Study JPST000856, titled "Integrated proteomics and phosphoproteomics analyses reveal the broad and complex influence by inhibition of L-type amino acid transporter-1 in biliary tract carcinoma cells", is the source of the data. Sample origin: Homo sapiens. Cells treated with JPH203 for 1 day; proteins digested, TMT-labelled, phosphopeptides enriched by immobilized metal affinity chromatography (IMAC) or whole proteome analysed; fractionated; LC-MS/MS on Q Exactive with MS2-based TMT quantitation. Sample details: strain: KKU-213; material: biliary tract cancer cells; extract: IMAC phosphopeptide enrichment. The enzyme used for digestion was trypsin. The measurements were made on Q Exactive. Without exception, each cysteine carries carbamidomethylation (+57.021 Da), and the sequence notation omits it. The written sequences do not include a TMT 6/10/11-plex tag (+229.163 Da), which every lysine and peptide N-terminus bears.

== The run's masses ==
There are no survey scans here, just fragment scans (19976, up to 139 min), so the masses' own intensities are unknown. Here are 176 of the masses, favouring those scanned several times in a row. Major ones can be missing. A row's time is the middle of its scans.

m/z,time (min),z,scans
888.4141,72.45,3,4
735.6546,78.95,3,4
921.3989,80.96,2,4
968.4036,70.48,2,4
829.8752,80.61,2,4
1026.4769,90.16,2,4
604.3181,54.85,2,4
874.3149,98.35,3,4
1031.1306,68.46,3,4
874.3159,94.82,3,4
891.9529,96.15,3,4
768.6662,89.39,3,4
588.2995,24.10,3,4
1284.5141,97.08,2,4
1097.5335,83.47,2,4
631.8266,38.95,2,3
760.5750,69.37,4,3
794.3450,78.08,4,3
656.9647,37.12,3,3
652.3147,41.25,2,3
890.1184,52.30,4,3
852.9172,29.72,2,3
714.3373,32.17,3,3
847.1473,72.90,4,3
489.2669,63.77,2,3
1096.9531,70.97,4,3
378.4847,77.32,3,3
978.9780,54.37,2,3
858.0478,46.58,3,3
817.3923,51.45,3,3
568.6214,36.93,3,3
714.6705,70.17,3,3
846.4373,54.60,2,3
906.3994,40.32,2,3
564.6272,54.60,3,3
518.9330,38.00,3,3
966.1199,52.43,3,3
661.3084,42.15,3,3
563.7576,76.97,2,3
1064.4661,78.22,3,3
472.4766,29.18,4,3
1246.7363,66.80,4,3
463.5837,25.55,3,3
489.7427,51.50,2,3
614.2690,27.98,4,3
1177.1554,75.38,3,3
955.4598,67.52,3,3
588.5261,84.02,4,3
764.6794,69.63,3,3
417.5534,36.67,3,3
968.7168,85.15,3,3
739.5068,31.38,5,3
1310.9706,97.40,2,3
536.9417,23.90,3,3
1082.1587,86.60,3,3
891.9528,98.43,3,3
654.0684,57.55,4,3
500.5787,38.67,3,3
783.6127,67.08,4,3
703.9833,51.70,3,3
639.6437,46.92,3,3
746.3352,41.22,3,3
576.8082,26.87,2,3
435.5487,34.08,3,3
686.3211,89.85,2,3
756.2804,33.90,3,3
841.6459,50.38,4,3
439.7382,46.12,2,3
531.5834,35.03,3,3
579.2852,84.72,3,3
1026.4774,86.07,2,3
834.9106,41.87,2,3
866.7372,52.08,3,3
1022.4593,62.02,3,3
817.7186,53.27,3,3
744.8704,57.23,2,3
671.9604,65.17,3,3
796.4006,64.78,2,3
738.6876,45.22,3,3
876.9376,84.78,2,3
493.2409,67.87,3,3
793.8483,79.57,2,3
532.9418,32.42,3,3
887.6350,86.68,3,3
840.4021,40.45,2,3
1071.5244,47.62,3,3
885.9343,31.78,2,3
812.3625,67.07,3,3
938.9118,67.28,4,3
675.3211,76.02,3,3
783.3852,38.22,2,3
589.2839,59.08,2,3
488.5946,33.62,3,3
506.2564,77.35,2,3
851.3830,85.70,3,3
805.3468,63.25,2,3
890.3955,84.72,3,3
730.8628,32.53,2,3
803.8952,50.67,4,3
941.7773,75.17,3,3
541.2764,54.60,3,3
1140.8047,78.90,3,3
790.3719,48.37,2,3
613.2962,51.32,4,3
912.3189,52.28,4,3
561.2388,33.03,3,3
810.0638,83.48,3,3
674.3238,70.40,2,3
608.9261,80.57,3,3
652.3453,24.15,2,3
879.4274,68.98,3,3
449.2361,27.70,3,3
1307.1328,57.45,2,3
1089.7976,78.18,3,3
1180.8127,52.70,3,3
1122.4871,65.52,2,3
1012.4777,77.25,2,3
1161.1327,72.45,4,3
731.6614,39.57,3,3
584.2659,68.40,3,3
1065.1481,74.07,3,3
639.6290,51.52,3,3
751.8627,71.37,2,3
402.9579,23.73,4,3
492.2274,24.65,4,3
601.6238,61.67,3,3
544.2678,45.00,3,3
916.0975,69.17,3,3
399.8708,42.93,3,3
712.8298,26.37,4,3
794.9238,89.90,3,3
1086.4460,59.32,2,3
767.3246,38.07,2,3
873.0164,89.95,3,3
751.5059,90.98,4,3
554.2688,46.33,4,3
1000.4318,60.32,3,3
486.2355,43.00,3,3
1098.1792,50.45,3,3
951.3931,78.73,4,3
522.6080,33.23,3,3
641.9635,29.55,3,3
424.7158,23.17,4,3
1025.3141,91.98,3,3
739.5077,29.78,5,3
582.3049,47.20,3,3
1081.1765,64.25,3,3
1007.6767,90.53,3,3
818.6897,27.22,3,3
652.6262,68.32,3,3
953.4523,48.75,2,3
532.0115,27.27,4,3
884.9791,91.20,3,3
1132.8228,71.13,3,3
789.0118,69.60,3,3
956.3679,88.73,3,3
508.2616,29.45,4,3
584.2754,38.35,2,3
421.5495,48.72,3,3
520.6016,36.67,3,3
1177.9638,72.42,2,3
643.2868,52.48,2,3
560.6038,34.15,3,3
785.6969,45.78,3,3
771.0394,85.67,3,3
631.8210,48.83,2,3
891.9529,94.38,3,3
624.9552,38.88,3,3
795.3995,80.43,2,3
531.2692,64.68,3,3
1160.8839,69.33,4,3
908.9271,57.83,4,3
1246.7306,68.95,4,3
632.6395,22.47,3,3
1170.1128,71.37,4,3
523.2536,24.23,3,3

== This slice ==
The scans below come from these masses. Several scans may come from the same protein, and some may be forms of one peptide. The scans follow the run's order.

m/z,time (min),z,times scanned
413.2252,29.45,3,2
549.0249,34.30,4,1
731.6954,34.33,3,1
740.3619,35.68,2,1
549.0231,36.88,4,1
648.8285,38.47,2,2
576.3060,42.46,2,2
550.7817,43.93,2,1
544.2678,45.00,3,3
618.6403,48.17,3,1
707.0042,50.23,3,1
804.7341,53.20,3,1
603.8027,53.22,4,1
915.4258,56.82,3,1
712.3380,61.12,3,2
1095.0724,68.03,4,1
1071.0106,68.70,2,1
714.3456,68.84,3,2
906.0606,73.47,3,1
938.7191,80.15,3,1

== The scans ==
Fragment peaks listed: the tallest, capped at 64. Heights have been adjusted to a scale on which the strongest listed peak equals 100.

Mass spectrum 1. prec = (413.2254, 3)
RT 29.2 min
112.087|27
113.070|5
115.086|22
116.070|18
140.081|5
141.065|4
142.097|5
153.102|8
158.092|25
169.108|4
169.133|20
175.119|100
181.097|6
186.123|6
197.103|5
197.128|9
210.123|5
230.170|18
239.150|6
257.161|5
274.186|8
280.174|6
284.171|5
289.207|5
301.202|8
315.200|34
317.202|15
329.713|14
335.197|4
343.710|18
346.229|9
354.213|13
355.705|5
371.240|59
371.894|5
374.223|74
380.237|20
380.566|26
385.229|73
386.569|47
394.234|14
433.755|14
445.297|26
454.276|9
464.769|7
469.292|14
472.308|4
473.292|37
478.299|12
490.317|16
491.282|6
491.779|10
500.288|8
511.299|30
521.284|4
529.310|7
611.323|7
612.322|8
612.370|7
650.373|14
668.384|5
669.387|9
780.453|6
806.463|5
Candidates, best first: {"SGVRGT(ph)PVR": "secure"}
From: DNA replication licensing factor MCM4 (MCM4, P33991)
Peak identities:
175.119	y1
374.223	b2
385.229	b6-98^2
371.240	y3
473.292	b3
315.200	b4^2
511.299	y5-98
112.087	immonium R-17
445.297	a3
380.566	parent-98^3
158.092	y1-17
169.133	internal PV-28
230.170	cleaved tag
343.710	b5^2
317.202	b1
433.755	b7-98^2
354.213	y3-17
346.229	a2
197.128	internal PV
454.276	y4-98
669.387	b5-17
274.186	y2
612.370	b4-17
186.123	y3^2
289.207	a1
257.161	y2-17
335.197	b5-17^2

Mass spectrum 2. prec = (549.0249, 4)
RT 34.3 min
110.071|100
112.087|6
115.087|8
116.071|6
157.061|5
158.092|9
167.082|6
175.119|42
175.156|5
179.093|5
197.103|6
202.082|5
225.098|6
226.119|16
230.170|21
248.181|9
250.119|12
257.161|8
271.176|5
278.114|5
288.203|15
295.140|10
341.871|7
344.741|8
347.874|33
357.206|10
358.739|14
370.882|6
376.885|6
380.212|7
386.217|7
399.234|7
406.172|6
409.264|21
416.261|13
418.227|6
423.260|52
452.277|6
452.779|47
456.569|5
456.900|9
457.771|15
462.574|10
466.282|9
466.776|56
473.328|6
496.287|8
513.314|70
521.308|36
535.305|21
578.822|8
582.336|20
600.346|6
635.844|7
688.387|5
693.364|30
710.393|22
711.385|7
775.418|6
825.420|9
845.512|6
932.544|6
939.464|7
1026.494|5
Candidates, best first: {"KEESHSNDQS(ph)PQIR": "secure"}
From: Echinoderm microtubule-associated protein-like 4 (EML4, Q9HC35)
Peak identities:
110.071	immonium H
513.314	y4
466.776	b4^2
423.260	b3^2
175.119	y1
710.393	y6-98
230.170	cleaved tag
535.305	b5^2
582.336	y5-98
226.119	internal PQ
288.203	y2
457.771	b4-18^2
358.739	b2^2
416.261	y3
462.574	b8^3
357.206	b5^3
158.092	y1-17
825.420	y7-98
496.287	y4-17
578.822	b6^2
257.161	y4^2
399.234	y3-17
939.464	y8-98
635.844	b7^2
386.217	b6^3
112.087	immonium R-17
225.098	internal SH
197.103	internal SH-28
932.544	b4
845.512	b3
271.176	y2-17
1026.494	y9-98
202.082	internal SN

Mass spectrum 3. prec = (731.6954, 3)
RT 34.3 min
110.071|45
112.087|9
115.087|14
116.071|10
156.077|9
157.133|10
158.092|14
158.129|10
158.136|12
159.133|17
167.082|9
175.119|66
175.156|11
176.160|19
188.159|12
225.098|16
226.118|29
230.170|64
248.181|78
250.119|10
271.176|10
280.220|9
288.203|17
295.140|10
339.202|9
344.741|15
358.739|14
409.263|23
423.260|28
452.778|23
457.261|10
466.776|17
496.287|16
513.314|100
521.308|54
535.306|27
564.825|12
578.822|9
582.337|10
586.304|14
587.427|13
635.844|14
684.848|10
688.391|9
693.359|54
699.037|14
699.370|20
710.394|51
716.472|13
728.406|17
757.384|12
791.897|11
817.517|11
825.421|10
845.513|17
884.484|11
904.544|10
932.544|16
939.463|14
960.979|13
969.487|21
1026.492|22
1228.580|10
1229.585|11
The same neutral mass as scan 2, in a different charge state and at about the same time. The peaks in common include that scan's b4, b4^2, b5^2, b6^2, b7^2, y1, y2 and y4.
Candidates, best first: {"KEESHSNDQS(ph)PQIR": "secure"}
From: Echinoderm microtubule-associated protein-like 4 (EML4, Q9HC35)
Peak identities:
513.314	y4
175.119	y1
230.170	cleaved tag
693.359	b8^2
710.394	y6-98
110.071	immonium H
226.118	internal PQ
423.260	b3^2
535.306	b5^2
1026.492	y9-98
699.370	parent-98^3 13C
845.513	b3
466.776	b4^2
288.203	y2
932.544	b4
496.287	y4-17
225.098	internal SH
358.739	b2^2
158.092	y1-17
635.844	b7^2
939.463	y8-98
699.037	parent-98^3
716.472	b2
587.427	b1
757.384	b9^2
791.897	b10-98^2
817.517	a3
582.337	y5-98
904.544	a4
684.848	b8-17^2
825.421	y7-98
271.176	y2-17
112.087	immonium R-17
578.822	b6^2
339.202	internal PQI

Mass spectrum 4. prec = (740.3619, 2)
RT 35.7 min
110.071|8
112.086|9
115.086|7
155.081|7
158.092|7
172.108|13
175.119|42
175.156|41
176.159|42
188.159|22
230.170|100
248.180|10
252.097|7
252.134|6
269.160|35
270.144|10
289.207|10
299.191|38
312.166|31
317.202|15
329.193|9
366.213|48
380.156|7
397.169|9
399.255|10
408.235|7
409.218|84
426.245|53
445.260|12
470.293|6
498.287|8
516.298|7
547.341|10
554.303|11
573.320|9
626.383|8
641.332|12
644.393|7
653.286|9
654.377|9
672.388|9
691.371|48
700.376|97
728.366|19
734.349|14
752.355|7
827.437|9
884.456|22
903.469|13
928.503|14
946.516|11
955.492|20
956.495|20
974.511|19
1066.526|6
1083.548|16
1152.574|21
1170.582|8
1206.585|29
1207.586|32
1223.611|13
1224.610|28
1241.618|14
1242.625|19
Candidates, best first: {"S(ph)QAGVSSGAPPGR": "secure"}
From: Nuclear mitotic apparatus protein 1 (NUMA1, Q14980)
Peak identities:
230.170	cleaved tag
409.218	y4-17
426.245	y4
691.371	parent-98^2
175.119	y1
312.166	y3-17
884.456	y10
956.495	b9-98
955.492	y11
728.366	y8
1083.548	y12
734.349	b5-18
641.332	y7
554.303	y6
827.437	y9
653.286	b4
654.377	b5-98
329.193	y3
397.169	b1
112.086	immonium R-17
498.287	b3-98
752.355	b5
408.235	y4-18
158.092	y1-17
1066.526	y12-17
252.134	internal PPG

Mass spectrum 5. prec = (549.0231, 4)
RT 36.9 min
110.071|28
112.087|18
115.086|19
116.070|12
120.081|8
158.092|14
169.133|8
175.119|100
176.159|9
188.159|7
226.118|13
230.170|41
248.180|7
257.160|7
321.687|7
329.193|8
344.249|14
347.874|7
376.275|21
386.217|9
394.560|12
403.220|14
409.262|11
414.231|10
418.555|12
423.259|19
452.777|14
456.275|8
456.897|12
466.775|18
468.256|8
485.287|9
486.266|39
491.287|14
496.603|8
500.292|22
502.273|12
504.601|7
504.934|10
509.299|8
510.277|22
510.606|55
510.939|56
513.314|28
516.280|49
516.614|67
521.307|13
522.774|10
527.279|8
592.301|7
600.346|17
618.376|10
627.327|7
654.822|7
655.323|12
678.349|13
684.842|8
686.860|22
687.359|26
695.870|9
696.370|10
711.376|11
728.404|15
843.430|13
The same neutral mass as scan 3, in a different charge state, but 3 min later. A modification may sit on another residue here, which would move the fragments between the two sites. The peaks in common include scan 3's b3^2, b4^2, y1 and y4.
Candidates, best first: {"KEESHS(ph)NDQSPQIR": "probable", "KEES(ph)HSNDQSPQIR": "outside chance"}
From: Echinoderm microtubule-associated protein-like 4 (EML4, Q9HC35)
Peak identities for the leading candidate:
175.119	y1
230.170	cleaved tag
513.314	y4
110.071	immonium H
423.259	b3^2
112.087	immonium R-17
466.775	b4^2
600.346	y5
728.404	y6
158.092	y1-17
843.430	y7
711.376	y6-17
257.160	y4^2

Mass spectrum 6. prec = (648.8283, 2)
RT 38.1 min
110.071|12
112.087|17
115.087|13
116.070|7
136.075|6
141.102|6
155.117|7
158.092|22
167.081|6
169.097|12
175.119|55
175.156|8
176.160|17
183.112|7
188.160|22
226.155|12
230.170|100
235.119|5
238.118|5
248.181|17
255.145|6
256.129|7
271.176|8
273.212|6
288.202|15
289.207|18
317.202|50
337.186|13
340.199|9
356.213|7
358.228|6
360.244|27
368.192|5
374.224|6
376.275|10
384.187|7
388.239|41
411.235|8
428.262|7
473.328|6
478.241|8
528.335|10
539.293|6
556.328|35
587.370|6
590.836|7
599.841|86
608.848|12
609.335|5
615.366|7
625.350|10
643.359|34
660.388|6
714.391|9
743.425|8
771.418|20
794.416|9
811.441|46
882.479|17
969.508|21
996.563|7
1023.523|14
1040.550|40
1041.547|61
Candidates, best first: {"SAPASQAS(ph)LR": "secure"}
From: Nuclear mitotic apparatus protein 1 (NUMA1, Q14980)
Peak identities:
230.170	cleaved tag
599.841	parent-98^2
175.119	y1
317.202	b1
811.441	y8-98
388.239	b2
556.328	b4
643.359	b5
360.244	a2
158.092	y1-17
771.418	b6
289.207	a1
882.479	y9-98
112.087	immonium R-17
288.202	y2
169.097	internal AP
625.350	b5-18
528.335	a4
714.391	y7-98
271.176	y2-17
743.425	a6
428.262	y4-98
615.366	a5
384.187	internal PASQ
256.129	internal PAS
141.102	internal AP-28
238.118	internal PAS-18

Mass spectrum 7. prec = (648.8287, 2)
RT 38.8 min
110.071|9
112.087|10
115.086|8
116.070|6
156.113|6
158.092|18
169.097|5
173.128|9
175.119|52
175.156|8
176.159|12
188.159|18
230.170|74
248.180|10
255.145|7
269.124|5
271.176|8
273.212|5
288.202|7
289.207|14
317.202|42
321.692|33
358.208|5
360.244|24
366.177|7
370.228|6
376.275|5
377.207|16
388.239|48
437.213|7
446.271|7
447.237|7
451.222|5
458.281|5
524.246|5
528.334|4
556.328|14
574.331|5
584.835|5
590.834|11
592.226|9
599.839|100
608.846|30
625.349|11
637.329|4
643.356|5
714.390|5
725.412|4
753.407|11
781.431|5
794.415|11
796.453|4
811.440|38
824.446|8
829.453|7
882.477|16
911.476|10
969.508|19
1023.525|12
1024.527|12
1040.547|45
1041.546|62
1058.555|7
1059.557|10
The same precursor as scan 6. A modification may sit on another residue here, which would move the fragments between the two sites. Shared peaks include that scan's b1, b2, b4, y1 and y2.
Candidates, best first: {"SAPAS(ph)QASLR": "secure"}
From: Nuclear mitotic apparatus protein 1 (NUMA1, Q14980)
Peak identities:
599.839	parent-98^2
230.170	cleaved tag
175.119	y1
388.239	b2
317.202	b1
811.440	y8-98
360.244	a2
158.092	y1-17
882.477	y9-98
556.328	b4
289.207	a1
625.349	b5-98
753.407	b6-98
911.476	b8-98
112.087	immonium R-17
824.446	b7-98
271.176	y2-17
446.271	y4
288.202	y2
370.228	b2-18
714.390	y7-98
358.208	y3-17
643.356	y6-98
574.331	y5
169.097	internal AP
528.334	a4

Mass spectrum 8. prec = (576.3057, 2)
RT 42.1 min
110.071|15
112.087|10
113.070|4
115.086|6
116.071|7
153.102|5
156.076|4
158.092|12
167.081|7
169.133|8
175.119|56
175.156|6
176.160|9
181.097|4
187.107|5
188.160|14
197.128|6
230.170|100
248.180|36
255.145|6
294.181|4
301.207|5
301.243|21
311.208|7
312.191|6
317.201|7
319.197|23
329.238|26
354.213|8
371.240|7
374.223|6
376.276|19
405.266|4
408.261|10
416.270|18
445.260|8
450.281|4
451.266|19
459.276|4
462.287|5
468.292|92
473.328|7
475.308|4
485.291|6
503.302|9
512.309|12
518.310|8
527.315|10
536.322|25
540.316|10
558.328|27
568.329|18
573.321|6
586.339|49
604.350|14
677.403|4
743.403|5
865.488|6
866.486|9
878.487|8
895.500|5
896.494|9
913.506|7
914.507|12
Candidates, best first: {"VSST(ph)PPVR": "probable"}
From: Pecanex-like protein 3 (PCNX3, Q9H6A9)
Peak identities:
230.170	cleaved tag
468.292	y4
175.119	y1
586.339	b4-98
329.238	b1
301.243	a1
451.266	y4-17
416.270	b2
158.092	y1-17
527.315	parent-98^2
112.087	immonium R-17
503.302	b3
354.213	y3-17
371.240	y3
485.291	b3-18
475.308	a3
450.281	y4-18
294.181	internal PPV

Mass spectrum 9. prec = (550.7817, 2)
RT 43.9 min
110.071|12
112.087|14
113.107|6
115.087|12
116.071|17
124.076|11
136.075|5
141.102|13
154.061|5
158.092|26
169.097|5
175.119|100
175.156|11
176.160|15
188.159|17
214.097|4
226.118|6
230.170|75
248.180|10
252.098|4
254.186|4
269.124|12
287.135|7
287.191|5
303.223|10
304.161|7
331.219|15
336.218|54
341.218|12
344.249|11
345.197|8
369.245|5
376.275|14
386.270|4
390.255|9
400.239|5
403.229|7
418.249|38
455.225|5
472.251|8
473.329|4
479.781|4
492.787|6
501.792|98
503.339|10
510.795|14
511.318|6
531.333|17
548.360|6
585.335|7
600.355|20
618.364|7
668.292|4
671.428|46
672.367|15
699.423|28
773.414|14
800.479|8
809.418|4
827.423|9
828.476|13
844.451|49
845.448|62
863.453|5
Candidates, best first: {"TSIS(ph)VER": "secure"}
From: B2 bradykinin receptor (BDKRB2, P30411)
Peak identities:
175.119	y1
501.792	parent-98^2
230.170	cleaved tag
418.249	b2
699.423	b5-98
158.092	y1-17
600.355	b4-98
531.333	b3
672.367	y6-98
331.219	b1
112.087	immonium R-17
503.339	a3
303.223	a1
390.255	a2
472.251	y4-98
287.135	y2-17
585.335	y5-98
304.161	y2
403.229	y3
400.239	b2-18

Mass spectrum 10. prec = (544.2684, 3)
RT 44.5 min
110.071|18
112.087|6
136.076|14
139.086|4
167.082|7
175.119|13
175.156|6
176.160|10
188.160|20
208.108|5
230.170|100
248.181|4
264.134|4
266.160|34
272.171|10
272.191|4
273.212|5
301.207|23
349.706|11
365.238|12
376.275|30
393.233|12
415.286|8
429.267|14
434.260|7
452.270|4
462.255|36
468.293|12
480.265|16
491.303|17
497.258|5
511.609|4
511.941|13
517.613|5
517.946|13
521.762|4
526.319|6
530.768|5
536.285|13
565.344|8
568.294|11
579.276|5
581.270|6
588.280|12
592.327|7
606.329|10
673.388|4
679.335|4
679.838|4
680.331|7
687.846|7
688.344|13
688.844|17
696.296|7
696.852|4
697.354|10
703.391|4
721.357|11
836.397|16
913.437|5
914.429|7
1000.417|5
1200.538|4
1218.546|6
Candidates, best first: {"YS(ph)PPRDDDK": "secure"}
From: E3 ubiquitin-protein ligase TRIP12 (TRIP12, Q14669)
Peak identities:
230.170	cleaved tag
462.255	b2-98
376.275	y1
491.303	y2
136.076	immonium Y
536.285	y7^2
393.233	b1
365.238	a1
721.357	y4
606.329	y3
696.296	internal PPRDDD
112.087	immonium R-17
581.270	internal PPRDD
579.276	b8-98^2
521.762	b7-98^2
511.609	parent-98^3

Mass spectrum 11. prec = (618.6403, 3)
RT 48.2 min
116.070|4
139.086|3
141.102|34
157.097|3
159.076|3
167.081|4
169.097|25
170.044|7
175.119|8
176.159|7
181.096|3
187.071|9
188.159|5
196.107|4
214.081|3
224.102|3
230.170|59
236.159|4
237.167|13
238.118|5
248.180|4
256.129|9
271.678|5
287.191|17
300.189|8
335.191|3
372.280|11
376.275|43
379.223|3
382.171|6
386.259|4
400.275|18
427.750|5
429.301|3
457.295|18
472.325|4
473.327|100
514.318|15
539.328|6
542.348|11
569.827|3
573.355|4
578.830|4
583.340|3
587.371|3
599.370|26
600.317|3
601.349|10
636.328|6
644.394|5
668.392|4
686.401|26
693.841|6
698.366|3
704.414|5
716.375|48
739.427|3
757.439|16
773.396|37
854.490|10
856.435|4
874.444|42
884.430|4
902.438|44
Candidates, best first: {"GLGGSDGEPASGS(ph)PK": "secure"}
From: Pecanex-like protein 3 (PCNX3, Q9H6A9)
Peak identities:
473.327	y2
230.170	cleaved tag
716.375	b6
902.438	b8
376.275	y1
874.444	a8
773.396	b7
141.102	internal PA-28
599.370	y4-98
686.401	y5-98
169.097	internal PA
400.275	b2
457.295	b3
287.191	b1
757.439	y6-98
514.318	b4
237.167	y2^2
372.280	a2
542.348	y3-98
854.490	y7-98
601.349	b5
256.129	internal PAS
187.071	internal GE
300.189	y4-98^2
427.750	y7-98^2
238.118	internal PAS-18
271.678	y3-98^2
573.355	a5
884.430	b8-18
159.076	internal AS
583.340	b5-18
698.366	b6-18
429.301	a3
379.223	y6-98^2

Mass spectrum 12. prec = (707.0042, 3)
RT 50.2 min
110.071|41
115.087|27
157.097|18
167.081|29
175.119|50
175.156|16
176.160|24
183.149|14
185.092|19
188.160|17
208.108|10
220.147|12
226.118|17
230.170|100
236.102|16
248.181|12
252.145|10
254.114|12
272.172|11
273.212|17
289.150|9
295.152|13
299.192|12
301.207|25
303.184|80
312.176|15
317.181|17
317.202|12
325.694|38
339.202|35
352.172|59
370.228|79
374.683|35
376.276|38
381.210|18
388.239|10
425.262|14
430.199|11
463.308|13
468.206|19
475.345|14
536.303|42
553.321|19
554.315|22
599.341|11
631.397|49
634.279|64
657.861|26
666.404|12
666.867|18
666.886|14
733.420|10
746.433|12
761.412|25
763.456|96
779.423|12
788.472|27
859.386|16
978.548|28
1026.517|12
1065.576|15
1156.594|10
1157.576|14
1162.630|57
Candidates, best first: {"AS(ph)PS(ph)PQPSSQPLQIHR": "secure"}
From: Echinoderm microtubule-associated protein-like 4 (EML4, Q9HC35)
Peak identities:
230.170	cleaved tag
763.456	y6
370.228	b2-98
634.279	b4-98
1162.630	y10
175.119	y1
110.071	immonium H
339.202	internal QPL
978.548	y8
301.207	b1
553.321	y4
468.206	b2
273.212	a1
859.386	b6-98
1065.576	y9
312.176	y2
425.262	y3
295.152	y2-17
746.433	y6-17
666.404	y5

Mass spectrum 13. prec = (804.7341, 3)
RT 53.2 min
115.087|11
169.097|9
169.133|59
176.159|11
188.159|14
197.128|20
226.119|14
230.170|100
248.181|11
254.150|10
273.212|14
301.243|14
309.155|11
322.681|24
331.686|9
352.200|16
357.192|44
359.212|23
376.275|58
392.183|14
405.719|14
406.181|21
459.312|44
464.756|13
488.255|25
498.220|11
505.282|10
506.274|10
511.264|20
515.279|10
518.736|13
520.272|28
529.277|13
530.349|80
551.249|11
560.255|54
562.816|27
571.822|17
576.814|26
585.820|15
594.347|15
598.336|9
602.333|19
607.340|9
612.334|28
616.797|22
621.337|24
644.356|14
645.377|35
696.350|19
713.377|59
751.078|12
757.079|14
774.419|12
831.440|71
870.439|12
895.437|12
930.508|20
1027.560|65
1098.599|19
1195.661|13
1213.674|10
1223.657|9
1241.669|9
Candidates, best first: {"EERS(ph)PQTLAPVGEDAM(ox)K": "secure"}
From: Symplekin (SYMPK, Q92797)
Peak identities:
230.170	cleaved tag
530.349	y3-64
831.440	y6-64
1027.560	y8-64
713.377	b4-98
376.275	y1
560.255	b7-18^2
459.312	y2-64
357.192	b4-98^2
645.377	y4-64
520.272	b7-98^2
612.334	b9-98^2
576.814	b8-98^2
488.255	b2
322.681	b3^2
359.212	b1
616.797	b8-18^2
406.181	b4^2
930.508	y7-64
1098.599	y9-64
594.347	y3
405.719	b5-98^2
644.356	b3
518.736	b6^2
895.437	y6
774.419	y5-64
498.220	internal PVGED
254.150	internal PVG
1223.657	b9-98

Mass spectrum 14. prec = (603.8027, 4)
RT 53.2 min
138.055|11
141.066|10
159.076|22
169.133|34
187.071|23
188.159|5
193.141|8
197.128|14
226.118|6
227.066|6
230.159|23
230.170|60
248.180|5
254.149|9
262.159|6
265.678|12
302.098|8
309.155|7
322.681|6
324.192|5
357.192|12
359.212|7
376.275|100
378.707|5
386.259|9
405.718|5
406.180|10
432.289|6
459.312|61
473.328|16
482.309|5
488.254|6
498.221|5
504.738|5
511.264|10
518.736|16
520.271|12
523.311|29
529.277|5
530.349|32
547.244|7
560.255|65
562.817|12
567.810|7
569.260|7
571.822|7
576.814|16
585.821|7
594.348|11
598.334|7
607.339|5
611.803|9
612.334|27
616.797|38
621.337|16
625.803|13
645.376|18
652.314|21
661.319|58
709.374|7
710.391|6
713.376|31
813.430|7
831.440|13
Same neutral mass as scan 13, in a different charge state and at about the same time. The peaks in common include that scan's b1, b2, b3^2, b4^2, b6^2, y1 and y3.
Candidates, best first: {"EERS(ph)PQTLAPVGEDAM(ox)K": "secure"}
From: Symplekin (SYMPK, Q92797)
Peak identities:
376.275	y1
560.255	b7-18^2
459.312	y2-64
230.170	cleaved tag
661.319	b9^2
616.797	b8-18^2
169.133	internal PV-28
530.349	y3-64
713.376	b4-98
523.311	y2
612.334	b9-98^2
187.071	internal GE
230.159	y2-64^2
159.076	internal GE-28
652.314	b9-18^2
645.376	y4-64
576.814	b8-98^2
518.736	b6^2
197.128	internal PV
625.803	b8^2
831.440	y6-64
520.271	b7-98^2
357.192	b4-98^2
594.348	y3
406.180	b4^2
254.149	internal PVG
302.098	internal GED
359.212	b1
709.374	y4
569.260	b7^2
262.159	y2^2
488.254	b2
322.681	b3^2
226.118	internal PQ
710.391	b11-98^2
498.221	internal PVGED
405.718	b5-98^2

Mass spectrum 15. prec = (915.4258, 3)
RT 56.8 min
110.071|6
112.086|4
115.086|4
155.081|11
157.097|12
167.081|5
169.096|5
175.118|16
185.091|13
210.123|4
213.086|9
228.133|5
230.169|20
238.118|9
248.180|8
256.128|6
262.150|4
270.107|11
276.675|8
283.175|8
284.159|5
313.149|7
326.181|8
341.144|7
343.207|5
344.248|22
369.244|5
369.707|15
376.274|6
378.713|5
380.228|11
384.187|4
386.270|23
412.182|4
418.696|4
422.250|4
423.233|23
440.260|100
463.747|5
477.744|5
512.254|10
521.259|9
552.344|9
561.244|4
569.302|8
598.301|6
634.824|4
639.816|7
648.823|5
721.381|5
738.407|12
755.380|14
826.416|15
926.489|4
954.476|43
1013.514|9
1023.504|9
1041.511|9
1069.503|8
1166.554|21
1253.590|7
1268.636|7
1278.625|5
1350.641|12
Candidates, best first: {"RPS(ph)ADSESPGTPSPDGAAWEPPAR": "secure"}
From: Rho guanine nucleotide exchange factor 17 (ARHGEF17, Q96PE2)
Peak identities:
440.260	y4
954.476	y9
386.270	b1
423.233	y4-17
1166.554	y11
230.169	cleaved tag
175.118	y1
369.707	b5-98^2
826.416	y7
755.380	y6
185.091	internal SP
738.407	b5-98
157.097	internal SP-28
1350.641	y13
270.107	internal PDG
155.081	internal PG
213.086	internal PD
1041.511	b8-98
552.344	b3-98
521.259	b8-98^2
238.118	internal PGT-18
1069.503	y10
276.675	b3-98^2
326.181	y3-17
569.302	y5
1253.590	y12
341.144	internal PDGA
598.301	b10-98^2
256.128	internal PGT
477.744	y9^2
169.096	internal PA
343.207	y3
648.823	b11-98^2
167.081	internal SP-18
418.696	b5^2
112.086	immonium R-17
561.244	b8-18^2
412.182	internal PDGAA
422.250	y4-18

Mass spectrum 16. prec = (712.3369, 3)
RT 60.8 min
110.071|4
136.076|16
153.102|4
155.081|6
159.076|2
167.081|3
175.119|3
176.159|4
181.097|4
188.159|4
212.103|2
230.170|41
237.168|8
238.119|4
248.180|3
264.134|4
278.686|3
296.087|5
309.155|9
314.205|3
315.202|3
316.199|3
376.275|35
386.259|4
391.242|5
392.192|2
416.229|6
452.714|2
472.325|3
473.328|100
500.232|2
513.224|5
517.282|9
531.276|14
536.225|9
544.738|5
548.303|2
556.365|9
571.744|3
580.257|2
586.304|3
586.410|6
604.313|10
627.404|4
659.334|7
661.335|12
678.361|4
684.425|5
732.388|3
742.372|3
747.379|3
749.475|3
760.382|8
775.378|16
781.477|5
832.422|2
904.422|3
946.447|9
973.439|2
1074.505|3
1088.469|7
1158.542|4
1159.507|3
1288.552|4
Candidates, best first: {"GETSGNES(ph)DAEYLPK": "secure"}
From: DENN domain-containing protein 2C (DENND2C, Q68D51)
Peak identities:
473.328	y2
230.170	cleaved tag
376.275	y1
775.378	b6
136.076	immonium Y
661.335	b5
604.313	b4
517.282	b3
237.168	y2^2
1088.469	b9-98
586.410	y3
1288.552	b11-98
749.475	y4
586.304	b4-18
904.422	b7
747.379	a6
1159.507	b10-98
973.439	b8-98

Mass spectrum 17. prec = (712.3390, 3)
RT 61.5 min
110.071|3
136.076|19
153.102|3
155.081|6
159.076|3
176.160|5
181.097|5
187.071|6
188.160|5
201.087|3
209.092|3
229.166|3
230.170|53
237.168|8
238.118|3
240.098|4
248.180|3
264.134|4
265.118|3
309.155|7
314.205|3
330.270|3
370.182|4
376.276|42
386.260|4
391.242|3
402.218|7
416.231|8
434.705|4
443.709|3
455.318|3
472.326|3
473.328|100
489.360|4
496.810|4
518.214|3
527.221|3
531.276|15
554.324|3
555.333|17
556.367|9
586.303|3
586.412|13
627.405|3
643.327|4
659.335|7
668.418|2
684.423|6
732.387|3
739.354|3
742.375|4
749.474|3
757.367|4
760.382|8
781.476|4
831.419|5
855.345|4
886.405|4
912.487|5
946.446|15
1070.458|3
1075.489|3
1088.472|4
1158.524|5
The same precursor as scan 16. A modification may sit on another residue here, which would move the fragments between the two sites. Shared peaks include scan 16's y1, y2, y2^2, y3 and y4.
Candidates, best first: {"GETS(ph)GNESDAEYLPK": "favoured", "GET(ph)SGNESDAEYLPK": "outside chance"}
From: DENN domain-containing protein 2C (DENND2C, Q68D51)
Peak identities for the leading candidate:
473.328	y2
230.170	cleaved tag
376.276	y1
136.076	immonium Y
586.412	y3
416.231	b2
237.168	y2^2
187.071	internal DA
757.367	b6-98
886.405	b7-98
855.345	b6
1088.472	b9-98
643.327	b5-98
159.076	internal DA-28
586.303	b4-98
201.087	internal AE
455.318	y2-18
749.474	y4

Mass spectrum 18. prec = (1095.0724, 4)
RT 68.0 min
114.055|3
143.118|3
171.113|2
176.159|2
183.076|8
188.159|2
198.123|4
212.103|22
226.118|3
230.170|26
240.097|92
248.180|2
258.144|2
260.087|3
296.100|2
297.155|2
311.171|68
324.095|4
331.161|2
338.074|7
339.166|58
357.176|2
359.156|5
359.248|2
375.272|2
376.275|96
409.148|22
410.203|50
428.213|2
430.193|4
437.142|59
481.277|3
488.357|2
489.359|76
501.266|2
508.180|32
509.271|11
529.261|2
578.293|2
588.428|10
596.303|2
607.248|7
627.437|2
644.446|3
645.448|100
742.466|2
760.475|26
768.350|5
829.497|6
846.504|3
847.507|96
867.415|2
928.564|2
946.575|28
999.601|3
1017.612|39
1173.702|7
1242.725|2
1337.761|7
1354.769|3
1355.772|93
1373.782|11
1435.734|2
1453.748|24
Candidates, best first: no reliable match

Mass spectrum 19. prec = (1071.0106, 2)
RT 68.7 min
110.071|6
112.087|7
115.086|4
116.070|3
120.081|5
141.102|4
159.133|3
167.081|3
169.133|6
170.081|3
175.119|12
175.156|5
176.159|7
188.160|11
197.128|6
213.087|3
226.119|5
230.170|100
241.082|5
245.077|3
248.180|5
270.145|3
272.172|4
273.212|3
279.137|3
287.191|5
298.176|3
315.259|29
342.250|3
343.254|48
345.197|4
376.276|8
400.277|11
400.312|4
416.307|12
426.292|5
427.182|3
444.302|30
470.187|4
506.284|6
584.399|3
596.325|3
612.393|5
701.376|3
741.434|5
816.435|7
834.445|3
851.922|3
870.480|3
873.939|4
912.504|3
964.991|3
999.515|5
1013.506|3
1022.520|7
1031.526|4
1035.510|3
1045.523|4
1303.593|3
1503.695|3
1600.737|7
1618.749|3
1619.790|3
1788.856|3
Candidates, best first: {"LTPAEEENNSFQRLS(ph)P": "probable", "LTPAEEENNS(ph)FQRLSP": "outside chance"}
From: Metaxin-3 (MTX3, Q5HYI7)
Peak identities for the leading candidate:
230.170	cleaved tag
343.254	b1
444.302	b2
315.259	a1
416.307	a2
816.435	y7-98
112.087	immonium R-17
612.393	b4
120.081	immonium F
999.515	b7
426.292	b2-18
741.434	b5
270.145	internal TPA
427.182	internal PAEE
584.399	a4
298.176	y3-98
870.480	b6
116.070	y1

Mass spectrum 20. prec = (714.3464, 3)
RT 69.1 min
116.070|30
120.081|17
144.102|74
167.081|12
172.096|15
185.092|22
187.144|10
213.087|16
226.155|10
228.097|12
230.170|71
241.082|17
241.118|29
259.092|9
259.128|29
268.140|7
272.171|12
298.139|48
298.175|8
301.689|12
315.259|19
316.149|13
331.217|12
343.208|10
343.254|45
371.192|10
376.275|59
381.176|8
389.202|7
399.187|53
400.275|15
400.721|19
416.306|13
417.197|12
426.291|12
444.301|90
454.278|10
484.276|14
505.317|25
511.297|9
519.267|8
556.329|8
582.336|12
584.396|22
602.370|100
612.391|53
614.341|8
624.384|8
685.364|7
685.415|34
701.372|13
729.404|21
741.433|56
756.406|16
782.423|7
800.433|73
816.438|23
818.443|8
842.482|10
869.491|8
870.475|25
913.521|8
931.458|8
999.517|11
The same neutral mass as scan 19, in a different charge state and at about the same time. Recurring here: scan 19's b1, b2, b4, b5, b6, b7 and y1.
Candidates, best first: {"LTPAEEENNSFQRLS(ph)P": "probable"}
From: Metaxin-3 (MTX3, Q5HYI7)
Peak identities:
444.301	b2
230.170	cleaved tag
741.433	b5
612.391	b4
399.187	internal TPAE
298.139	internal PAE
343.254	b1
116.070	y1
870.475	b6
816.438	y7-98
185.092	y2-98
584.396	a4
729.404	y6-98
315.259	a1
120.081	immonium F
416.306	a2
582.336	y5-98
426.291	b2-18
999.517	b7
454.278	y4-98
842.482	a6
298.175	y3-98
519.267	internal SFQR

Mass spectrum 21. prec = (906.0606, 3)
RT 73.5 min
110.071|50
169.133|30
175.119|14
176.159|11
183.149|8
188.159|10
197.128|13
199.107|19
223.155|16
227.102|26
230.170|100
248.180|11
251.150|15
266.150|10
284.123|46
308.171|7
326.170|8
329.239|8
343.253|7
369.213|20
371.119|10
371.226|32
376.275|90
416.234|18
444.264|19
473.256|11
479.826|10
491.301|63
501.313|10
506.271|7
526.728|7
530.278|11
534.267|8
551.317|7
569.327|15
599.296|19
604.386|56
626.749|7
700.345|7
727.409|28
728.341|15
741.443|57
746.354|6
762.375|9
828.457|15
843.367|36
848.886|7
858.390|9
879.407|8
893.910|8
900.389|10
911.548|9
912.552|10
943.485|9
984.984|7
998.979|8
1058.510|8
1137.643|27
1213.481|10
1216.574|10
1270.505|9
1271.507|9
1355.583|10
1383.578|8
Candidates, best first: {"GEGGS(ph)EDGS(ph)EDGLPEGIHLDK": "secure"}
From: Zinc finger protein 217 (ZNF217, O75362)
Peak identities:
230.170	cleaved tag
376.275	y1
491.301	y2
741.443	y4
604.386	y3
110.071	immonium H
284.123	internal PEG
843.367	b7-98
371.226	y4^2
1137.643	y8
227.102	internal PE
199.107	internal PE-28
599.296	b5-98
416.234	b2
223.155	internal IH-28
569.327	y8^2
728.341	b6-98
251.150	internal IH
530.278	b4
473.256	b3
900.389	parent-17^3
911.548	y6
534.267	internal PEGIH
308.171	internal GIH

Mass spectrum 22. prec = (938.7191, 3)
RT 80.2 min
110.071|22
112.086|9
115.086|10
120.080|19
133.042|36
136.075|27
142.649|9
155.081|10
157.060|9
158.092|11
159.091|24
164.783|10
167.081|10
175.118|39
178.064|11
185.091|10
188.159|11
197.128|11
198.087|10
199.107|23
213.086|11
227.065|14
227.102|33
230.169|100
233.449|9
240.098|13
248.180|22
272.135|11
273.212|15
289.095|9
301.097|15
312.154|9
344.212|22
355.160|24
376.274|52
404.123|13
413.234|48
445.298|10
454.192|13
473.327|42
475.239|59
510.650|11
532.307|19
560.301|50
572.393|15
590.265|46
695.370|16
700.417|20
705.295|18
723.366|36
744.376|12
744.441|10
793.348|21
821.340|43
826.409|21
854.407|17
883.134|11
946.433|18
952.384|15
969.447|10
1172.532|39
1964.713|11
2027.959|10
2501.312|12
Candidates, best first: {"NS(ph)FYMGTCQDEPEQLDDWNR": "secure"}
From: Nuclear mitotic apparatus protein 1 (NUMA1, Q14980)
Peak identities:
230.169	cleaved tag
475.239	y3
560.301	b3-98
413.234	b2-98
590.265	y4
821.340	b4
1172.532	y9
175.118	y1
723.366	b4-98
133.042	immonium C(cam)
227.102	internal EP
136.075	immonium Y
159.091	immonium W
355.160	internal PEQ
199.107	internal EP-28
344.212	b1
793.348	a4
120.080	immonium F
946.433	y7
705.295	y5
854.407	b5-98
952.384	b5
404.123	internal CQD
272.135	y2-17
158.092	y1-17
289.095	internal CQ
112.086	immonium R-17

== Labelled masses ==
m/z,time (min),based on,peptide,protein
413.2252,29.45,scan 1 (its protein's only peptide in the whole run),SGVRGT(ph)PVR,MCM4 (rests on one peptide)
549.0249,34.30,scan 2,KEESHSNDQS(ph)PQIR,EML4
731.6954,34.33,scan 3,KEESHSNDQS(ph)PQIR,EML4
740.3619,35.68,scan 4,S(ph)QAGVSSGAPPGR,NUMA1
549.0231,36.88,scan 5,KEESHS(ph)NDQSPQIR (site uncertain),EML4
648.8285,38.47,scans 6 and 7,SAPAS(ph)QASLR,NUMA1
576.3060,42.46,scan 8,VSST(ph)PPVR,PCNX3
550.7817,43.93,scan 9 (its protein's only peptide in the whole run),TSIS(ph)VER,BDKRB2 (rests on one peptide)
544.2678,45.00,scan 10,YS(ph)PPRDDDK,TRIP12
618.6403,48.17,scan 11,GLGGSDGEPASGS(ph)PK,PCNX3
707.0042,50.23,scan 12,AS(ph)PS(ph)PQPSSQPLQIHR,EML4
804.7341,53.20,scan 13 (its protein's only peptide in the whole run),EERS(ph)PQTLAPVGEDAM(ox)K,SYMPK (rests on one peptide)
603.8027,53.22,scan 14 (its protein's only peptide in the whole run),EERS(ph)PQTLAPVGEDAM(ox)K,SYMPK (rests on one peptide)
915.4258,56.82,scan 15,RPS(ph)ADSESPGTPSPDGAAWEPPAR,ARHGEF17
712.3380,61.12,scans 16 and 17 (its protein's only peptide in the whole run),GETSGNES(ph)DAEYLPK,DENND2C (rests on one peptide)
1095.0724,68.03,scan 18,unlabelled,-
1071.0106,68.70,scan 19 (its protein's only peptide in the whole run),LTPAEEENNSFQRLS(ph)P (site uncertain),MTX3 (rests on one peptide)
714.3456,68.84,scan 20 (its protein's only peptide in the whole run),LTPAEEENNSFQRLS(ph)P,MTX3 (rests on one peptide)
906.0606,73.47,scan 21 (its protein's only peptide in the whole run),GEGGS(ph)EDGS(ph)EDGLPEGIHLDK,ZNF217 (rests on one peptide)
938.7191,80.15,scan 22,NS(ph)FYMGTCQDEPEQLDDWNR,NUMA1

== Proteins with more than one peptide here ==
- Scans 2, 3, 5 and 12: 2 peptides of Echinoderm microtubule-associated protein-like 4 (EML4, Q9HC35). These scans cover residues 129-158 of its 981 residues.
- Scans 4, 6, 7 and 22: 3 peptides of Nuclear mitotic apparatus protein 1 (NUMA1, Q14980). These scans cover residues 1840-1849 and 1887-1919 of its 2115 residues.
- Scans 8 and 11: 2 peptides of Pecanex-like protein 3 (PCNX3, Q9H6A9). These scans cover residues 126-133 and 1943-1957 of its 2034 residues.